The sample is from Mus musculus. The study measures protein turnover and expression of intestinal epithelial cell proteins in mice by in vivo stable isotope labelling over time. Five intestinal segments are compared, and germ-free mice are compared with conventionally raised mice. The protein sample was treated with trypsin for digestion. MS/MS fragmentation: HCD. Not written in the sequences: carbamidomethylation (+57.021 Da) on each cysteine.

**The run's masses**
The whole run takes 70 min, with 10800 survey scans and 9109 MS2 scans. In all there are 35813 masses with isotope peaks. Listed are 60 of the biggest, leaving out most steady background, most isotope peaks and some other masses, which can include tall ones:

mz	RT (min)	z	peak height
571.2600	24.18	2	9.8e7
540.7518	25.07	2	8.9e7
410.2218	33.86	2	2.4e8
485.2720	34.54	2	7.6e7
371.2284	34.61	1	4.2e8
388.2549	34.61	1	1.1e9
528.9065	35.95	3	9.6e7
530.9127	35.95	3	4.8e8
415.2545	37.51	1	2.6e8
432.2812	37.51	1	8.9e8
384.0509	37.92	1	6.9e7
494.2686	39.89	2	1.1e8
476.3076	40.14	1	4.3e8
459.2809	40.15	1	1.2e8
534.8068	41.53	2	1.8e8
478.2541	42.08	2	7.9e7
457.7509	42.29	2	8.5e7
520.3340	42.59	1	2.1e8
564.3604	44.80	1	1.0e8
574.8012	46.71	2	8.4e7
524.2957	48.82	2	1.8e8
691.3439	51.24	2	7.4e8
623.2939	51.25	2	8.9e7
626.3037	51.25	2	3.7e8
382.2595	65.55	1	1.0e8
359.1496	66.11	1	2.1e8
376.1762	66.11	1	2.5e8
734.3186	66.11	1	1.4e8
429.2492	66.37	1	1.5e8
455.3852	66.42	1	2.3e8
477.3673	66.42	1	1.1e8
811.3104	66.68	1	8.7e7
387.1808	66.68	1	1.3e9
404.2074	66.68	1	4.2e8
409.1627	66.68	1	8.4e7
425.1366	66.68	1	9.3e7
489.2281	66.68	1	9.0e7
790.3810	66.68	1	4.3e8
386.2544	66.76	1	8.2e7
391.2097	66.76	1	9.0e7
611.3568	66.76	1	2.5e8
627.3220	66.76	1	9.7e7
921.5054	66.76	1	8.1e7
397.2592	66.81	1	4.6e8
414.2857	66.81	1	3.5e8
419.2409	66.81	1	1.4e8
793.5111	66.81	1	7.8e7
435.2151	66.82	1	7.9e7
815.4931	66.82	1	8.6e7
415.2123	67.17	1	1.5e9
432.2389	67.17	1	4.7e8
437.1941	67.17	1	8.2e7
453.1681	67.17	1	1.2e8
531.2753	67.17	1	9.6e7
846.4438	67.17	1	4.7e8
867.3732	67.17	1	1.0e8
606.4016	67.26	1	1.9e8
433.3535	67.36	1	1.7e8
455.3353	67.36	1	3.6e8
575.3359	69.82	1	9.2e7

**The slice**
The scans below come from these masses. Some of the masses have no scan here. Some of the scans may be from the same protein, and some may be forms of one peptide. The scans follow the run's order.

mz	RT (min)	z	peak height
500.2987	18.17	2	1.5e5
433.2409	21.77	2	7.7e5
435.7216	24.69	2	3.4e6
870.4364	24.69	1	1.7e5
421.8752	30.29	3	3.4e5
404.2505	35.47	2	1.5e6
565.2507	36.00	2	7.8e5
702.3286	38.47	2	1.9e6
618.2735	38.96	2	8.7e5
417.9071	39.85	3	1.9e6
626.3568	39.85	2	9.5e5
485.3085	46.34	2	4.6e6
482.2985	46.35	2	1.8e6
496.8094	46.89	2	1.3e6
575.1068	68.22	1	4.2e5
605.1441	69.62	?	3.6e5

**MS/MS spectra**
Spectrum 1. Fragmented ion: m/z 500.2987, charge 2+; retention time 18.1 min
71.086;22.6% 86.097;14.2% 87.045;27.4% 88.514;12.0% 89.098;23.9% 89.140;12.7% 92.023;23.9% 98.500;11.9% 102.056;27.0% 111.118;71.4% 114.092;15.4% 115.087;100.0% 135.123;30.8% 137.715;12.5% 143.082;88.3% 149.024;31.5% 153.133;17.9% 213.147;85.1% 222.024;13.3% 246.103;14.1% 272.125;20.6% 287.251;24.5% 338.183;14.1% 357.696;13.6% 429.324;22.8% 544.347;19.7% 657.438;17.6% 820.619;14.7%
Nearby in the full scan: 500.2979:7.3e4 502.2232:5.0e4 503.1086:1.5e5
Candidates:
- AAEALDAAK[+6.0201]K[+6.0201]: 99%
From: Intestinal-type alkaline phosphatase (Iap, P24822) (or a close relative)
Peak annotations:
71.086;22.6%[none] 86.097;14.2%[imm L/I] 87.045;27.4%[none] 88.514;12.0%[none] 89.098;23.9%[none] 89.140;12.7%[none] 92.023;23.9%[none] 98.500;11.9%[none] 102.056;27.0%[imm E] 111.118;71.4%[none] 114.092;15.4%[none] 115.087;100.0%[a_2] 135.123;30.8%[y_1-H2O] 137.715;12.5%[none] 143.082;88.3%[b_2] 149.024;31.5%[none] 153.133;17.9%[y_1] 213.147;85.1%[none] 222.024;13.3%[none] 246.103;14.1%[none] 272.125;20.6%[b_3] 287.251;24.5%[y_2] 338.183;14.1%[none] 357.696;13.6%[none] 429.324;22.8%[y_4] 544.347;19.7%[y_5] 657.438;17.6%[y_6] 820.619;14.7%[none]

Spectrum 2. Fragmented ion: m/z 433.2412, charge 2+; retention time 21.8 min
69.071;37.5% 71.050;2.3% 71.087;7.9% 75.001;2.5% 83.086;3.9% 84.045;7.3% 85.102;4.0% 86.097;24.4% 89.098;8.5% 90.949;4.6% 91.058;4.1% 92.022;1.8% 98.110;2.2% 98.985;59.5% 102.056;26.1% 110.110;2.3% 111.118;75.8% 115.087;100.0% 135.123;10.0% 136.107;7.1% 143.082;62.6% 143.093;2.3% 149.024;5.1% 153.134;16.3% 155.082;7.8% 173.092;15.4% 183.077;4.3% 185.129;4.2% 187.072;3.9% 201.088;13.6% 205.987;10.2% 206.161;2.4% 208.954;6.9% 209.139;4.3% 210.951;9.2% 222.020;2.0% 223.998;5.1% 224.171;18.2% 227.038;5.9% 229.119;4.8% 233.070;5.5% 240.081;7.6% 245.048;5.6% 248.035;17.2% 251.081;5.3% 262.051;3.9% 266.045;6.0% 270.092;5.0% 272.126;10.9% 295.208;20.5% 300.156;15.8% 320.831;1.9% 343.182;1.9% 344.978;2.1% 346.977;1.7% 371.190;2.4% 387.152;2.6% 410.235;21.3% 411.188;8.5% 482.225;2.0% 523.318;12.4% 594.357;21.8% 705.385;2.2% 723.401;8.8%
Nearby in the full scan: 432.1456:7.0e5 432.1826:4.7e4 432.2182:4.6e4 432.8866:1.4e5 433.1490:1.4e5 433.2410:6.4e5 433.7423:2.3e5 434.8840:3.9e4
Relative to scan 1, this peptide measures about 134.12 Da lighter. Shared peaks include that scan's b_2, b_3 and y_1. Shifted by that mass: scan 1's y_4 to 295.208 (y_3 here), y_5 to 410.235 (y_4 here), y_6 to 523.318 (y_5 here).
Candidates:
- AAEALDAAK[+6.0201]: 99%
From: Intestinal-type alkaline phosphatase (Iap, P24822) (or a close relative)
Peak annotations:
69.071;37.5%[none] 71.050;2.3%[none] 71.087;7.9%[none] 75.001;2.5%[none] 83.086;3.9%[none] 84.045;7.3%[imm E-H2O] 85.102;4.0%[none] 86.097;24.4%[imm L/I] 89.098;8.5%[none] 90.949;4.6%[none] 91.058;4.1%[none] 92.022;1.8%[none] 98.110;2.2%[none] 98.985;59.5%[none] 102.056;26.1%[imm E] 110.110;2.3%[none] 111.118;75.8%[none] 115.087;100.0%[a_2] 135.123;10.0%[y_1-H2O] 136.107;7.1%[y_1-NH3] 143.082;62.6%[b_2] 143.093;2.3%[none] 149.024;5.1%[none] 153.134;16.3%[y_1] 155.082;7.8%[none] 173.092;15.4%[internal AE-CO] 183.077;4.3%[internal AE-H2O] 185.129;4.2%[internal AL] 187.072;3.9%[internal DA] 201.088;13.6%[internal AE] 205.987;10.2%[none] 206.161;2.4%[y_2-H2O] 208.954;6.9%[none] 209.139;4.3%[none] 210.951;9.2%[none] 222.020;2.0%[none] 223.998;5.1%[none] 224.171;18.2%[y_2] 227.038;5.9%[none] 229.119;4.8%[internal LD] 233.070;5.5%[none] 240.081;7.6%[none] 245.048;5.6%[none] 248.035;17.2%[none] 251.081;5.3%[none] 262.051;3.9%[none] 266.045;6.0%[none] 270.092;5.0%[none] 272.126;10.9%[b_3] 295.208;20.5%[y_3] 300.156;15.8%[internal ALD] 320.831;1.9%[none] 343.182;1.9%[none] 344.978;2.1%[none] 346.977;1.7%[none] 371.190;2.4%[none] 387.152;2.6%[none] 410.235;21.3%[y_4] 411.188;8.5%[none] 482.225;2.0%[none] 523.318;12.4%[y_5] 594.357;21.8%[y_6] 705.385;2.2%[y_7-H2O] 723.401;8.8%[y_7]

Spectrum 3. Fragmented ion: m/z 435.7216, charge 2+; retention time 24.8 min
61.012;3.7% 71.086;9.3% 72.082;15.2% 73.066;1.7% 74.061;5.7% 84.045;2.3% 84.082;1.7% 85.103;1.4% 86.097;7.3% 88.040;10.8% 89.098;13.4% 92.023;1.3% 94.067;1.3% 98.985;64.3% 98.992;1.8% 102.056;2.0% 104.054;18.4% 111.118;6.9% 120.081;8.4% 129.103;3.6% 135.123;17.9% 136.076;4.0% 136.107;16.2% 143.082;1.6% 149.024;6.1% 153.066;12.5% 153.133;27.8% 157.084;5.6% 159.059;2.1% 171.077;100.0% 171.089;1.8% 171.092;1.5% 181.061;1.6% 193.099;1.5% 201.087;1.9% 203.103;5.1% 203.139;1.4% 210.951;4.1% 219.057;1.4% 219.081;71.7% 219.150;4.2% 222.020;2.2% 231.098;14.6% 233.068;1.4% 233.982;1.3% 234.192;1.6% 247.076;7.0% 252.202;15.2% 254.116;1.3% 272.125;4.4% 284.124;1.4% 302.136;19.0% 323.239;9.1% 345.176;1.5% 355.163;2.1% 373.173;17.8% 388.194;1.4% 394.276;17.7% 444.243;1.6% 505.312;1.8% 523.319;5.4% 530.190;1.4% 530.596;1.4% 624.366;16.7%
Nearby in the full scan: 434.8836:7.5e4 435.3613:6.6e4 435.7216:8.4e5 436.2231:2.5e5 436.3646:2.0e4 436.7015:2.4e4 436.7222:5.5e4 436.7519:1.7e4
Candidates:
- DMTEAAVK[+6.0201]: 99%
From: a variant or close relative of Intestinal-type alkaline phosphatase (Iap, P24822)
Peak annotations:
61.012;3.7%[none] 71.086;9.3%[none] 72.082;15.2%[imm V] 73.066;1.7%[none] 74.061;5.7%[imm T] 84.045;2.3%[imm E-H2O] 84.082;1.7%[none] 85.103;1.4%[none] 86.097;7.3%[none] 88.040;10.8%[a_1] 89.098;13.4%[none] 92.023;1.3%[none] 94.067;1.3%[none] 98.985;64.3%[none] 98.992;1.8%[none] 102.056;2.0%[imm E] 104.054;18.4%[imm M] 111.118;6.9%[none] 120.081;8.4%[none] 129.103;3.6%[none] 135.123;17.9%[y_1-H2O] 136.076;4.0%[none] 136.107;16.2%[y_1-NH3] 143.082;1.6%[none] 149.024;6.1%[none] 153.066;12.5%[none] 153.133;27.8%[y_1] 157.084;5.6%[none] 159.059;2.1%[none] 171.077;100.0%[none] 171.089;1.8%[none] 171.092;1.5%[none] 181.061;1.6%[none] 193.099;1.5%[none] 201.087;1.9%[none] 203.103;5.1%[none] 203.139;1.4%[none] 210.951;4.1%[none] 219.057;1.4%[none] 219.081;71.7%[a_2] 219.150;4.2%[none] 222.020;2.2%[none] 231.098;14.6%[none] 233.068;1.4%[none] 233.982;1.3%[none] 234.192;1.6%[y_2-H2O] 247.076;7.0%[b_2] 252.202;15.2%[y_2] 254.116;1.3%[internal EAA-H2O] 272.125;4.4%[internal EAA] 284.124;1.4%[internal TEA-H2O] 302.136;19.0%[internal TEA] 323.239;9.1%[y_3] 345.176;1.5%[none] 355.163;2.1%[none] 373.173;17.8%[internal TEAA] 388.194;1.4%[none] 394.276;17.7%[y_4] 444.243;1.6%[none] 505.312;1.8%[y_5-H2O] 523.319;5.4%[y_5] 530.190;1.4%[b_5-H2O] 530.596;1.4%[none] 624.366;16.7%[y_6]

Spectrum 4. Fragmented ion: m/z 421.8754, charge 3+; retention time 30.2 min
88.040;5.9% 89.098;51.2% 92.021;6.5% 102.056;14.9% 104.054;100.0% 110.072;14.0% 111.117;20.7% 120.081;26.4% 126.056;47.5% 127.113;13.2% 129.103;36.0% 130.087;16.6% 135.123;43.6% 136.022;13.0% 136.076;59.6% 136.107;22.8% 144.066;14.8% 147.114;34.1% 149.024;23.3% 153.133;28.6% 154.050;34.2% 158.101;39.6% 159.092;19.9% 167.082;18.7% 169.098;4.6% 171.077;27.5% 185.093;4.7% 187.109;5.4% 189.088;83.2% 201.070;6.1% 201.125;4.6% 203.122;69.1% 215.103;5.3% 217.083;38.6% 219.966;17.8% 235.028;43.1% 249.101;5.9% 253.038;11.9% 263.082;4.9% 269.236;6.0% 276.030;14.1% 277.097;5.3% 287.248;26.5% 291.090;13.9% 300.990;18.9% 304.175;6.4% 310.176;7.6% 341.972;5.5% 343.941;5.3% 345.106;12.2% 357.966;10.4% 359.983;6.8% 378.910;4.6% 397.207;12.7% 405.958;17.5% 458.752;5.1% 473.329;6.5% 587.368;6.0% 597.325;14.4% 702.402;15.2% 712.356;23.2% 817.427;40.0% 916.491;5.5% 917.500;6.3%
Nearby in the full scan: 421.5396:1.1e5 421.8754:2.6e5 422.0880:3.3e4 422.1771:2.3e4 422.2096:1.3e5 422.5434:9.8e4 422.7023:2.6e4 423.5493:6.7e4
Candidates:
- SEMVDDNWK[+6.0201]K[+6.0201]: 99%
From: Glutamyl aminopeptidase (Enpep, P16406)
Peak annotations:
88.040;5.9%[imm D] 89.098;51.2%[none] 92.021;6.5%[none] 102.056;14.9%[imm E] 104.054;100.0%[imm M] 110.072;14.0%[none] 111.117;20.7%[none] 120.081;26.4%[none] 126.056;47.5%[none] 127.113;13.2%[none] 129.103;36.0%[none] 130.087;16.6%[none] 135.123;43.6%[y_1-H2O] 136.022;13.0%[none] 136.076;59.6%[none] 136.107;22.8%[y_1-NH3] 144.066;14.8%[none] 147.114;34.1%[none] 149.024;23.3%[none] 153.133;28.6%[y_1] 154.050;34.2%[none] 158.101;39.6%[none] 159.092;19.9%[imm W] 167.082;18.7%[none] 169.098;4.6%[none] 171.077;27.5%[none] 185.093;4.7%[none] 187.109;5.4%[none] 189.088;83.2%[a_2] 201.070;6.1%[none] 201.125;4.6%[none] 203.122;69.1%[none] 215.103;5.3%[none] 217.083;38.6%[b_2] 219.966;17.8%[none] 235.028;43.1%[none] 249.101;5.9%[none] 253.038;11.9%[none] 263.082;4.9%[none] 269.236;6.0%[y_2-H2O] 276.030;14.1%[none] 277.097;5.3%[none] 287.248;26.5%[y_2] 291.090;13.9%[none] 300.990;18.9%[none] 304.175;6.4%[none] 310.176;7.6%[none] 341.972;5.5%[none] 343.941;5.3%[none] 345.106;12.2%[internal DDN] 357.966;10.4%[none] 359.983;6.8%[none] 378.910;4.6%[none] 397.207;12.7%[none] 405.958;17.5%[none] 458.752;5.1%[y_7 2+] 473.329;6.5%[y_3] 587.368;6.0%[y_4] 597.325;14.4%[none] 702.402;15.2%[y_5] 712.356;23.2%[none] 817.427;40.0%[y_6] 916.491;5.5%[y_7] 917.500;6.3%[y_7 iso1]

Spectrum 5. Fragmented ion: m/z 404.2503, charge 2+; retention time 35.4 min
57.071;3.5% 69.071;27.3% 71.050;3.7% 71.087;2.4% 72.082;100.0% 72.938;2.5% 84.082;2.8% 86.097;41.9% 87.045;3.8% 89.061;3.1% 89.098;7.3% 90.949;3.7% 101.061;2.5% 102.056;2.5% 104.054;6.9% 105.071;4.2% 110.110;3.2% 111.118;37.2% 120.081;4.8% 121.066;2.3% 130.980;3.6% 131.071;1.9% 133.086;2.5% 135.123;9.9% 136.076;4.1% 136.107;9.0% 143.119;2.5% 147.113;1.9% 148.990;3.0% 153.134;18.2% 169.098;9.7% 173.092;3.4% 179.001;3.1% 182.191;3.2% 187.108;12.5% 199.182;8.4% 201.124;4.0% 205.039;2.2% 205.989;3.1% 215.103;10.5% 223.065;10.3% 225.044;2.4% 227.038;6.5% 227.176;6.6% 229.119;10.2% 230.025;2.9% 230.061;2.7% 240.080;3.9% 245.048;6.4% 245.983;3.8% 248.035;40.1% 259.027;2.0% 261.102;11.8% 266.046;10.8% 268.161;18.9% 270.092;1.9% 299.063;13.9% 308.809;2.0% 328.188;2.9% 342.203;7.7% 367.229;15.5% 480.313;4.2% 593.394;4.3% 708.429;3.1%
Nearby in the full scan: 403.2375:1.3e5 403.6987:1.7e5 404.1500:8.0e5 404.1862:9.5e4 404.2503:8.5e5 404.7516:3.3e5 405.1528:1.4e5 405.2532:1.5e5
Candidates:
- VDILVDK[+6.0201]: 99%
From: Erythrocyte membrane protein band 4.1 like 1 (Epb41l1, E9PV14)
Peak annotations:
57.071;3.5%[none] 69.071;27.3%[none] 71.050;3.7%[none] 71.087;2.4%[none] 72.082;100.0%[imm V] 72.938;2.5%[none] 84.082;2.8%[none] 86.097;41.9%[imm L/I] 87.045;3.8%[none] 89.061;3.1%[none] 89.098;7.3%[none] 90.949;3.7%[none] 101.061;2.5%[none] 102.056;2.5%[none] 104.054;6.9%[none] 105.071;4.2%[none] 110.110;3.2%[none] 111.118;37.2%[none] 120.081;4.8%[none] 121.066;2.3%[none] 130.980;3.6%[none] 131.071;1.9%[none] 133.086;2.5%[none] 135.123;9.9%[y_1-H2O] 136.076;4.1%[none] 136.107;9.0%[y_1-NH3] 143.119;2.5%[none] 147.113;1.9%[none] 148.990;3.0%[none] 153.134;18.2%[y_1] 169.098;9.7%[none] 173.092;3.4%[none] 179.001;3.1%[none] 182.191;3.2%[none] 187.108;12.5%[a_2] 199.182;8.4%[internal IL-CO] 201.124;4.0%[internal DI-CO] 205.039;2.2%[none] 205.989;3.1%[none] 215.103;10.5%[b_2] 223.065;10.3%[none] 225.044;2.4%[none] 227.038;6.5%[none] 227.176;6.6%[internal IL] 229.119;10.2%[internal DI] 230.025;2.9%[none] 230.061;2.7%[none] 240.080;3.9%[none] 245.048;6.4%[none] 245.983;3.8%[none] 248.035;40.1%[none] 259.027;2.0%[none] 261.102;11.8%[none] 266.046;10.8%[none] 268.161;18.9%[y_2] 270.092;1.9%[none] 299.063;13.9%[none] 308.809;2.0%[none] 328.188;2.9%[b_3] 342.203;7.7%[internal DIL] 367.229;15.5%[y_3] 480.313;4.2%[y_4] 593.394;4.3%[y_5] 708.429;3.1%[y_6]

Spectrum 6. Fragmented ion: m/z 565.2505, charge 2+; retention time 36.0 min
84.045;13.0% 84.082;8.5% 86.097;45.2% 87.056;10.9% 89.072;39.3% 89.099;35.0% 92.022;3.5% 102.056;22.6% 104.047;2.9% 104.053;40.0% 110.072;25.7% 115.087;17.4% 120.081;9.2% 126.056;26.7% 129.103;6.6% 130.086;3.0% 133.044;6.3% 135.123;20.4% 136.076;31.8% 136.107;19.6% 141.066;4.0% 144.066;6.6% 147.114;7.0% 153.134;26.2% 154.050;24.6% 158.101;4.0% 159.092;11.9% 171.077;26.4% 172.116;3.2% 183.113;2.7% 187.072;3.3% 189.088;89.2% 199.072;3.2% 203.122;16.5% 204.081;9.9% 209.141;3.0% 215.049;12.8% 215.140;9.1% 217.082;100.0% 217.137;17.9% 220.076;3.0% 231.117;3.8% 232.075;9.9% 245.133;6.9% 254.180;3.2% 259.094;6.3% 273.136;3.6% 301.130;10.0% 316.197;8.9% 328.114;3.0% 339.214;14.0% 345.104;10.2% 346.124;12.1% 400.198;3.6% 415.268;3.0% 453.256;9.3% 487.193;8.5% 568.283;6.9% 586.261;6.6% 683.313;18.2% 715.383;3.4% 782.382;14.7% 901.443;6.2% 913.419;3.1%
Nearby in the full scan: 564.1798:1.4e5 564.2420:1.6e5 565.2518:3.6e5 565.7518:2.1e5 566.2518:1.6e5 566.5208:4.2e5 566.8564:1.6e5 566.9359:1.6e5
Compared with scan 4, the neutral mass is about 134.12 Da lighter. Shared peaks include that scan's b_2 and y_1. Shifted by that mass: that scan's y_3 to 339.214 (y_2 here), y_4 to 453.256 (y_3 here), y_5 to 568.283 (y_4 here), y_6 to 683.313 (y_5 here), y_7 to 782.382 (y_6 here).
Candidates:
- SEMVDDNWK[+6.0201]: 99%
From: Glutamyl aminopeptidase (Enpep, P16406)
Peak annotations:
84.045;13.0%[imm E-H2O] 84.082;8.5%[none] 86.097;45.2%[none] 87.056;10.9%[imm N] 89.072;39.3%[none] 89.099;35.0%[none] 92.022;3.5%[none] 102.056;22.6%[imm E] 104.047;2.9%[none] 104.053;40.0%[imm M] 110.072;25.7%[none] 115.087;17.4%[none] 120.081;9.2%[none] 126.056;26.7%[none] 129.103;6.6%[none] 130.086;3.0%[none] 133.044;6.3%[none] 135.123;20.4%[y_1-H2O] 136.076;31.8%[none] 136.107;19.6%[y_1-NH3] 141.066;4.0%[none] 144.066;6.6%[none] 147.114;7.0%[none] 153.134;26.2%[y_1] 154.050;24.6%[none] 158.101;4.0%[none] 159.092;11.9%[imm W] 171.077;26.4%[none] 172.116;3.2%[none] 183.113;2.7%[none] 187.072;3.3%[none] 189.088;89.2%[a_2] 199.072;3.2%[b_2-H2O] 203.122;16.5%[none] 204.081;9.9%[none] 209.141;3.0%[none] 215.049;12.8%[none] 215.140;9.1%[none] 217.082;100.0%[b_2] 217.137;17.9%[none] 220.076;3.0%[none] 231.117;3.8%[none] 232.075;9.9%[none] 245.133;6.9%[none] 254.180;3.2%[none] 259.094;6.3%[none] 273.136;3.6%[none] 301.130;10.0%[none] 316.197;8.9%[none] 328.114;3.0%[none] 339.214;14.0%[y_2] 345.104;10.2%[internal DDN] 346.124;12.1%[none] 400.198;3.6%[none] 415.268;3.0%[none] 453.256;9.3%[y_3] 487.193;8.5%[none] 568.283;6.9%[y_4] 586.261;6.6%[none] 683.313;18.2%[y_5] 715.383;3.4%[none] 782.382;14.7%[y_6] 901.443;6.2%[none] 913.419;3.1%[y_7]

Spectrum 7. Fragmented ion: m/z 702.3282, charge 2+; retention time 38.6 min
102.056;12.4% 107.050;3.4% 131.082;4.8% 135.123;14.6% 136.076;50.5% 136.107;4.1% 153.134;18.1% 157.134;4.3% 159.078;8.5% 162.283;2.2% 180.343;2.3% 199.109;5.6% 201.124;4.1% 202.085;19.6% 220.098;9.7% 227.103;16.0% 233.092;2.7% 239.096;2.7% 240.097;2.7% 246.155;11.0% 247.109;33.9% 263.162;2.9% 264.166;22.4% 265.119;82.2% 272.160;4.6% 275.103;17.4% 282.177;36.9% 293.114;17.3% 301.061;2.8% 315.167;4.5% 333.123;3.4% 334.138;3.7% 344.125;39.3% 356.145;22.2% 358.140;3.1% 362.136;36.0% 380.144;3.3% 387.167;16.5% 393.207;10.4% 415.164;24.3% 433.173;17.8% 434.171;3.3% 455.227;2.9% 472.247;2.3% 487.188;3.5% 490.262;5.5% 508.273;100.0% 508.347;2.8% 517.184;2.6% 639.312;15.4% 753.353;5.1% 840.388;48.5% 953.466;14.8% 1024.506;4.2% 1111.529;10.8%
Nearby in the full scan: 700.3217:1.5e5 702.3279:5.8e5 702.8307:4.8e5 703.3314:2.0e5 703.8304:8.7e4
Candidates:
- EYSALSNMPEEK[+6.0201]: 99%
From: Glutamyl aminopeptidase (Enpep, P16406)
Peak annotations:
102.056;12.4%[a_1] 107.050;3.4%[none] 131.082;4.8%[internal SA-CO] 135.123;14.6%[y_1-H2O] 136.076;50.5%[imm Y] 136.107;4.1%[y_1-NH3] 153.134;18.1%[y_1] 157.134;4.3%[none] 159.078;8.5%[internal SA] 162.283;2.2%[none] 180.343;2.3%[none] 199.109;5.6%[internal PE-CO] 201.124;4.1%[internal LS] 202.085;19.6%[internal SN] 220.098;9.7%[none] 227.103;16.0%[internal PE] 233.092;2.7%[none] 239.096;2.7%[none] 240.097;2.7%[none] 246.155;11.0%[none] 247.109;33.9%[none] 263.162;2.9%[none] 264.166;22.4%[y_2-H2O] 265.119;82.2%[a_2] 272.160;4.6%[internal SAL] 275.103;17.4%[b_2-H2O] 282.177;36.9%[y_2] 293.114;17.3%[b_2] 301.061;2.8%[none] 315.167;4.5%[internal LSN] 333.123;3.4%[internal SNM] 334.138;3.7%[none] 344.125;39.3%[none] 356.145;22.2%[internal PEE] 358.140;3.1%[none] 362.136;36.0%[b_3-H2O] 380.144;3.3%[b_3] 387.167;16.5%[none] 393.207;10.4%[y_3-H2O] 415.164;24.3%[none] 433.173;17.8%[b_4-H2O] 434.171;3.3%[none] 455.227;2.9%[none] 472.247;2.3%[none] 487.188;3.5%[internal MPEE] 490.262;5.5%[y_4-H2O] 508.273;100.0%[y_4] 508.347;2.8%[none] 517.184;2.6%[none] 639.312;15.4%[y_5] 753.353;5.1%[y_6] 840.388;48.5%[y_7] 953.466;14.8%[y_8] 1024.506;4.2%[y_9] 1111.529;10.8%[y_10]

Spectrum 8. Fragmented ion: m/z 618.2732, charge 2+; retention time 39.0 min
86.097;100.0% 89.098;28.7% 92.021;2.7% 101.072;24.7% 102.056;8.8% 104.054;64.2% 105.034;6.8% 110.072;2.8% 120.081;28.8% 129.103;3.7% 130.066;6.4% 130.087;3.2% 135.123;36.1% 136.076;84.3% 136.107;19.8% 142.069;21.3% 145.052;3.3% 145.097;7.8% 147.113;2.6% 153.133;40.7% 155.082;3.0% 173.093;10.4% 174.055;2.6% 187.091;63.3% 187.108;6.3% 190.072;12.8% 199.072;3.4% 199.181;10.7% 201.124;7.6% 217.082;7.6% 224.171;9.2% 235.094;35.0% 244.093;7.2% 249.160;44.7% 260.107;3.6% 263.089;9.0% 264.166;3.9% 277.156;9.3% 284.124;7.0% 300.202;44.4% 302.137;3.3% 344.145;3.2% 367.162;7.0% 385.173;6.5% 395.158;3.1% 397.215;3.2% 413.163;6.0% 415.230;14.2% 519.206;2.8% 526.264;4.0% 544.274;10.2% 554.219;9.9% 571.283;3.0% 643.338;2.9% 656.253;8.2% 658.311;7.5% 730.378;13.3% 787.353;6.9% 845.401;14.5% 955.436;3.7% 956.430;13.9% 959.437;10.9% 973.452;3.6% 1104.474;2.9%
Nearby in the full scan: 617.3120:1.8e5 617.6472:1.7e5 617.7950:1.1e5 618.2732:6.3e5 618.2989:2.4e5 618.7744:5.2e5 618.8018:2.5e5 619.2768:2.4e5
Candidates:
- MMQDSVEDFK[+6.0201]: 99%
From: Keratin, type II cytoskeletal 4 (Krt4, P07744) (or a close relative)
Peak annotations:
86.097;100.0%[none] 89.098;28.7%[none] 92.021;2.7%[none] 101.072;24.7%[imm Q] 102.056;8.8%[imm E] 104.054;64.2%[imm M] 105.034;6.8%[none] 110.072;2.8%[none] 120.081;28.8%[imm F] 129.103;3.7%[none] 130.066;6.4%[none] 130.087;3.2%[none] 135.123;36.1%[y_1-H2O] 136.076;84.3%[none] 136.107;19.8%[y_1-NH3] 142.069;21.3%[none] 145.052;3.3%[none] 145.097;7.8%[none] 147.113;2.6%[none] 153.133;40.7%[y_1] 155.082;3.0%[none] 173.093;10.4%[none] 174.055;2.6%[none] 187.091;63.3%[none] 187.108;6.3%[none] 190.072;12.8%[none] 199.072;3.4%[none] 199.181;10.7%[none] 201.124;7.6%[none] 217.082;7.6%[none] 224.171;9.2%[none] 235.094;35.0%[a_2] 244.093;7.2%[none] 249.160;44.7%[none] 260.107;3.6%[none] 263.089;9.0%[b_2] 264.166;3.9%[none] 277.156;9.3%[none] 284.124;7.0%[internal DSV-H2O] 300.202;44.4%[y_2] 302.137;3.3%[internal DSV] 344.145;3.2%[internal VED] 367.162;7.0%[none] 385.173;6.5%[none] 395.158;3.1%[none] 397.215;3.2%[y_3-H2O] 413.163;6.0%[none] 415.230;14.2%[y_3] 519.206;2.8%[none] 526.264;4.0%[y_4-H2O] 544.274;10.2%[y_4] 554.219;9.9%[none] 571.283;3.0%[none] 643.338;2.9%[y_5] 656.253;8.2%[none] 658.311;7.5%[none] 730.378;13.3%[y_6] 787.353;6.9%[none] 845.401;14.5%[y_7] 955.436;3.7%[none] 956.430;13.9%[y_8-NH3] 959.437;10.9%[none] 973.452;3.6%[y_8] 1104.474;2.9%[none]

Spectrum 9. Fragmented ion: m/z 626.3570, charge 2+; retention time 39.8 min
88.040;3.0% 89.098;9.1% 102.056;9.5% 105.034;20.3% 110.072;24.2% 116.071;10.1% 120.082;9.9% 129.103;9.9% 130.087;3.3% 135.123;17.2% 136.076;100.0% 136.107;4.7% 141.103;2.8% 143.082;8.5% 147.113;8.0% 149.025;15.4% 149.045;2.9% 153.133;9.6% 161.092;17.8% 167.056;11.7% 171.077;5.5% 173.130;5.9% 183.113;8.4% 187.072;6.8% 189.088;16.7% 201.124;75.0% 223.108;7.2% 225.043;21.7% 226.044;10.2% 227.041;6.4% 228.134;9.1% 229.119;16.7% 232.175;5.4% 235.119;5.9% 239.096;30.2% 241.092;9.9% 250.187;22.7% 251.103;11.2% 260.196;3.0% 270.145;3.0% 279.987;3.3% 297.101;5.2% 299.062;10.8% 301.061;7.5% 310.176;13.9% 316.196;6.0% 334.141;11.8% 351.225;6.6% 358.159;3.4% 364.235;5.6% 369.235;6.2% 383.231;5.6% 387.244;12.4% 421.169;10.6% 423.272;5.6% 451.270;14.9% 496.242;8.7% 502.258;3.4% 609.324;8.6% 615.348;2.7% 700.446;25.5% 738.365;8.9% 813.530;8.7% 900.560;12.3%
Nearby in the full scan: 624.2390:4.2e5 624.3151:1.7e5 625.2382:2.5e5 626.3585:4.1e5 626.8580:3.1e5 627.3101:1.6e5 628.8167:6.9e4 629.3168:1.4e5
Candidates:
- STYSISIIHPK[+6.0201]: 99%
From: Glutamyl aminopeptidase (Enpep, P16406)
Peak annotations:
88.040;3.0%[none] 89.098;9.1%[none] 102.056;9.5%[none] 105.034;20.3%[none] 110.072;24.2%[imm H] 116.071;10.1%[none] 120.082;9.9%[none] 129.103;9.9%[none] 130.087;3.3%[none] 135.123;17.2%[y_1-H2O] 136.076;100.0%[imm Y] 136.107;4.7%[y_1-NH3] 141.103;2.8%[none] 143.082;8.5%[none] 147.113;8.0%[none] 149.025;15.4%[none] 149.045;2.9%[none] 153.133;9.6%[y_1] 161.092;17.8%[a_2] 167.056;11.7%[none] 171.077;5.5%[b_2-H2O] 173.130;5.9%[none] 183.113;8.4%[none] 187.072;6.8%[none] 189.088;16.7%[b_2] 201.124;75.0%[none] 223.108;7.2%[none] 225.043;21.7%[none] 226.044;10.2%[none] 227.041;6.4%[none] 228.134;9.1%[none] 229.119;16.7%[none] 232.175;5.4%[y_2-H2O] 235.119;5.9%[none] 239.096;30.2%[none] 241.092;9.9%[none] 250.187;22.7%[y_2] 251.103;11.2%[none] 260.196;3.0%[none] 270.145;3.0%[none] 279.987;3.3%[none] 297.101;5.2%[none] 299.062;10.8%[none] 301.061;7.5%[none] 310.176;13.9%[none] 316.196;6.0%[none] 334.141;11.8%[b_3-H2O] 351.225;6.6%[none] 358.159;3.4%[none] 364.235;5.6%[internal IIH] 369.235;6.2%[y_3-H2O] 383.231;5.6%[none] 387.244;12.4%[y_3] 421.169;10.6%[b_4-H2O] 423.272;5.6%[none] 451.270;14.9%[internal SIIH] 496.242;8.7%[none] 502.258;3.4%[none] 609.324;8.6%[none] 615.348;2.7%[none] 700.446;25.5%[y_6] 738.365;8.9%[none] 813.530;8.7%[y_7] 900.560;12.3%[y_8]

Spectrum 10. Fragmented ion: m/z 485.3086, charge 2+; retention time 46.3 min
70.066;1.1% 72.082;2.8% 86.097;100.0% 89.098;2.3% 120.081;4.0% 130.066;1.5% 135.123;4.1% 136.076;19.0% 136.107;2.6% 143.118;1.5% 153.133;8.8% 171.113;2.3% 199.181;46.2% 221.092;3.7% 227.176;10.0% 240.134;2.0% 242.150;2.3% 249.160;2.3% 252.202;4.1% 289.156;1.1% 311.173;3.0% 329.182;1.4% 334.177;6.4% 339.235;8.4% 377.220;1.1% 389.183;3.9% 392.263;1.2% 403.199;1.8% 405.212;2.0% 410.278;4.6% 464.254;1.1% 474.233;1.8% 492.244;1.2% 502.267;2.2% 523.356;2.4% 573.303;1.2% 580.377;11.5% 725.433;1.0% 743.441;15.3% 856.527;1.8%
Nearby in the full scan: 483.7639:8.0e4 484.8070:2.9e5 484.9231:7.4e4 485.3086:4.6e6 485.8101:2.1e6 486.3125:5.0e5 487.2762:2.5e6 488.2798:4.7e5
Candidates:
- LLYGLASVK[+6.0201]: 99%
From: Glutamyl aminopeptidase (Enpep, P16406)
Peak annotations:
70.066;1.1%[none] 72.082;2.8%[imm V] 86.097;100.0%[imm L/I] 89.098;2.3%[none] 120.081;4.0%[none] 130.066;1.5%[none] 135.123;4.1%[y_1-H2O] 136.076;19.0%[imm Y] 136.107;2.6%[y_1-NH3] 143.118;1.5%[internal GL-CO] 153.133;8.8%[y_1] 171.113;2.3%[internal GL] 199.181;46.2%[a_2] 221.092;3.7%[internal YG] 227.176;10.0%[b_2] 240.134;2.0%[none] 242.150;2.3%[internal GLA] 249.160;2.3%[none] 252.202;4.1%[y_2] 289.156;1.1%[none] 311.173;3.0%[none] 329.182;1.4%[internal GLAS] 334.177;6.4%[internal LYG] 339.235;8.4%[y_3] 377.220;1.1%[none] 389.183;3.9%[none] 392.263;1.2%[y_4-H2O] 403.199;1.8%[none] 405.212;2.0%[internal YGLA] 410.278;4.6%[none] 464.254;1.1%[none] 474.233;1.8%[none] 492.244;1.2%[none] 502.267;2.2%[none] 523.356;2.4%[y_5] 573.303;1.2%[none] 580.377;11.5%[y_6] 725.433;1.0%[y_7-H2O] 743.441;15.3%[y_7] 856.527;1.8%[y_8]

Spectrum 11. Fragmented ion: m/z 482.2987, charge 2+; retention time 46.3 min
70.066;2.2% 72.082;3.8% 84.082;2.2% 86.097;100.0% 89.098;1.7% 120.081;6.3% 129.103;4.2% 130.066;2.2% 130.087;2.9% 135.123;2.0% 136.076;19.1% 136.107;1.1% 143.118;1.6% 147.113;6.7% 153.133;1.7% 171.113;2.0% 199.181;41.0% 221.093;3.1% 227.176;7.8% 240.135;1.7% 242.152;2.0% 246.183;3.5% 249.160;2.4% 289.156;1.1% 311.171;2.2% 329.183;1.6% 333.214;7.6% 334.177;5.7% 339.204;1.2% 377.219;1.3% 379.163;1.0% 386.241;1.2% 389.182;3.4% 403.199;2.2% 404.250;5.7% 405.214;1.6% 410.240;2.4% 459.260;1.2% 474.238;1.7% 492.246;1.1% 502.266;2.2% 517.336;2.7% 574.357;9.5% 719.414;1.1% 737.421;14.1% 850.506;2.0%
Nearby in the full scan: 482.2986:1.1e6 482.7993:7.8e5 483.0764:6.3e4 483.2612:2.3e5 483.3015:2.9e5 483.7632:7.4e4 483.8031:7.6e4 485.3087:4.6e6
Compared with scan 10, the neutral mass is about 6.02 Da lighter. The peaks in common include that scan's b_2. Moved by the same mass: that scan's y_1 to 147.113, y_2 to 246.183, y_3 to 333.214, y_5 to 517.336, y_6 to 574.357.
Candidates:
- LLYGLASVK: 99%
From: Glutamyl aminopeptidase (Enpep, P16406)
Peak annotations:
70.066;2.2%[none] 72.082;3.8%[imm V] 84.082;2.2%[imm K-NH3] 86.097;100.0%[imm L/I] 89.098;1.7%[none] 120.081;6.3%[none] 129.103;4.2%[y_1-H2O] 130.066;2.2%[none] 130.087;2.9%[y_1-NH3] 135.123;2.0%[none] 136.076;19.1%[imm Y] 136.107;1.1%[none] 143.118;1.6%[internal GL-CO] 147.113;6.7%[y_1] 153.133;1.7%[none] 171.113;2.0%[internal GL] 199.181;41.0%[a_2] 221.093;3.1%[internal YG] 227.176;7.8%[b_2] 240.135;1.7%[none] 242.152;2.0%[internal GLA] 246.183;3.5%[y_2] 249.160;2.4%[none] 289.156;1.1%[none] 311.171;2.2%[none] 329.183;1.6%[internal GLAS] 333.214;7.6%[y_3] 334.177;5.7%[internal LYG] 339.204;1.2%[none] 377.219;1.3%[none] 379.163;1.0%[none] 386.241;1.2%[y_4-H2O] 389.182;3.4%[none] 403.199;2.2%[none] 404.250;5.7%[y_4] 405.214;1.6%[internal YGLA] 410.240;2.4%[none] 459.260;1.2%[none] 474.238;1.7%[none] 492.246;1.1%[none] 502.266;2.2%[none] 517.336;2.7%[y_5] 574.357;9.5%[y_6] 719.414;1.1%[y_7-H2O] 737.421;14.1%[y_7] 850.506;2.0%[y_8]

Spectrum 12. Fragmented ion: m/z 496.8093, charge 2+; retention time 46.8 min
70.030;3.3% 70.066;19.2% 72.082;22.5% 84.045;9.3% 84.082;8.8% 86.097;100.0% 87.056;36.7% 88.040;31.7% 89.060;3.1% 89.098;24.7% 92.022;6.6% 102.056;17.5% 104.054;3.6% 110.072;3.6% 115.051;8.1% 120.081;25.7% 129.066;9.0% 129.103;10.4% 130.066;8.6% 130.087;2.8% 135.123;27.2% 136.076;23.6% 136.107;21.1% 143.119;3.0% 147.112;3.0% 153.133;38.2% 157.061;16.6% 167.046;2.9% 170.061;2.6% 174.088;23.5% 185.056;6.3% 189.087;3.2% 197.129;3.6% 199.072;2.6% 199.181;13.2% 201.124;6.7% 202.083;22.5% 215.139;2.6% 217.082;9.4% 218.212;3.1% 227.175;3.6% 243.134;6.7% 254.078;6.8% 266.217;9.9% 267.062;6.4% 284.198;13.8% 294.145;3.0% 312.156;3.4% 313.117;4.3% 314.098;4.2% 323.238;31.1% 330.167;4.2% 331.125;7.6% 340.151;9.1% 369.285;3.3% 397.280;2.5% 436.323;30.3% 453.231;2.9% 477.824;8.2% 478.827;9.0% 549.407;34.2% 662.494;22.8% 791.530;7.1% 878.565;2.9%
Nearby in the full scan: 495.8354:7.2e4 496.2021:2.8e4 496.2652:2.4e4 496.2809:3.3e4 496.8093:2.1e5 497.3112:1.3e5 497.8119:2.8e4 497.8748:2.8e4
Candidates:
- NSEILLGLK[+6.0201]: 99%
From: Glutathione peroxidase 6 (Gpx6, Q91WR8)
Peak annotations:
70.030;3.3%[none] 70.066;19.2%[none] 72.082;22.5%[none] 84.045;9.3%[imm E-H2O] 84.082;8.8%[none] 86.097;100.0%[imm L/I] 87.056;36.7%[a_1] 88.040;31.7%[none] 89.060;3.1%[none] 89.098;24.7%[none] 92.022;6.6%[none] 102.056;17.5%[imm E] 104.054;3.6%[none] 110.072;3.6%[none] 115.051;8.1%[none] 120.081;25.7%[none] 129.066;9.0%[none] 129.103;10.4%[none] 130.066;8.6%[none] 130.087;2.8%[none] 135.123;27.2%[y_1-H2O] 136.076;23.6%[none] 136.107;21.1%[y_1-NH3] 143.119;3.0%[none] 147.112;3.0%[none] 153.133;38.2%[y_1] 157.061;16.6%[none] 167.046;2.9%[none] 170.061;2.6%[none] 174.088;23.5%[a_2] 185.056;6.3%[b_2-NH3] 189.087;3.2%[internal SE-CO] 197.129;3.6%[none] 199.072;2.6%[internal SE-H2O] 199.181;13.2%[internal IL-CO] 201.124;6.7%[none] 202.083;22.5%[b_2] 215.139;2.6%[internal EI-CO] 217.082;9.4%[internal SE] 218.212;3.1%[none] 227.175;3.6%[internal IL] 243.134;6.7%[internal EI] 254.078;6.8%[none] 266.217;9.9%[y_2] 267.062;6.4%[none] 284.198;13.8%[internal LLG] 294.145;3.0%[none] 312.156;3.4%[internal SEI-H2O] 313.117;4.3%[b_3-H2O] 314.098;4.2%[b_3-NH3] 323.238;31.1%[y_3] 330.167;4.2%[internal SEI] 331.125;7.6%[b_3] 340.151;9.1%[none] 369.285;3.3%[none] 397.280;2.5%[internal ILLG] 436.323;30.3%[y_4] 453.231;2.9%[none] 477.824;8.2%[none] 478.827;9.0%[none] 549.407;34.2%[y_5] 662.494;22.8%[y_6] 791.530;7.1%[y_7] 878.565;2.9%[y_8]

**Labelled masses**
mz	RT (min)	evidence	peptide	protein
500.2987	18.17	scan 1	AAEALDAAK[+6.0201]K[+6.0201]	Iap (or a close relative)
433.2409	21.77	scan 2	AAEALDAAK[+6.0201]	Iap (or a close relative)
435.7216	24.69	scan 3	DMTEAAVK[+6.0201]	a variant or close relative of Iap
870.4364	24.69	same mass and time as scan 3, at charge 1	DMTEAAVK[+6.0201]	a variant or close relative of Iap
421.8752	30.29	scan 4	SEMVDDNWK[+6.0201]K[+6.0201]	Enpep
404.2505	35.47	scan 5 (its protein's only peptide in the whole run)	VDILVDK[+6.0201]	Epb41l1 (rests on one peptide)
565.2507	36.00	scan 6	SEMVDDNWK[+6.0201]	Enpep
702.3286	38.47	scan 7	EYSALSNMPEEK[+6.0201]	Enpep
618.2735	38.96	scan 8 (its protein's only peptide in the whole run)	MMQDSVEDFK[+6.0201]	Krt4 (or a close relative) (rests on one peptide)
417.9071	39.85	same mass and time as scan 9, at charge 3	STYSISIIHPK[+6.0201]	Enpep
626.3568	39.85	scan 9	STYSISIIHPK[+6.0201]	Enpep
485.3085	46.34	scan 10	LLYGLASVK[+6.0201]	Enpep
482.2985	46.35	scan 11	LLYGLASVK	Enpep
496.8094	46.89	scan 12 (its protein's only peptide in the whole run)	NSEILLGLK[+6.0201]	Gpx6 (rests on one peptide)
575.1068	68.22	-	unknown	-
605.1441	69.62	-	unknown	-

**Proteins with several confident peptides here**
- Scans 1, 2 and 3: 3 peptides of Intestinal-type alkaline phosphatase (Iap, P24822) or of its close relatives.
- Scans 4, 6, 7, 9, 10 and 11: 5 peptides of Glutamyl aminopeptidase (Enpep, P16406). These scans cover residues 233-265 and 810-818 of its 945 residues.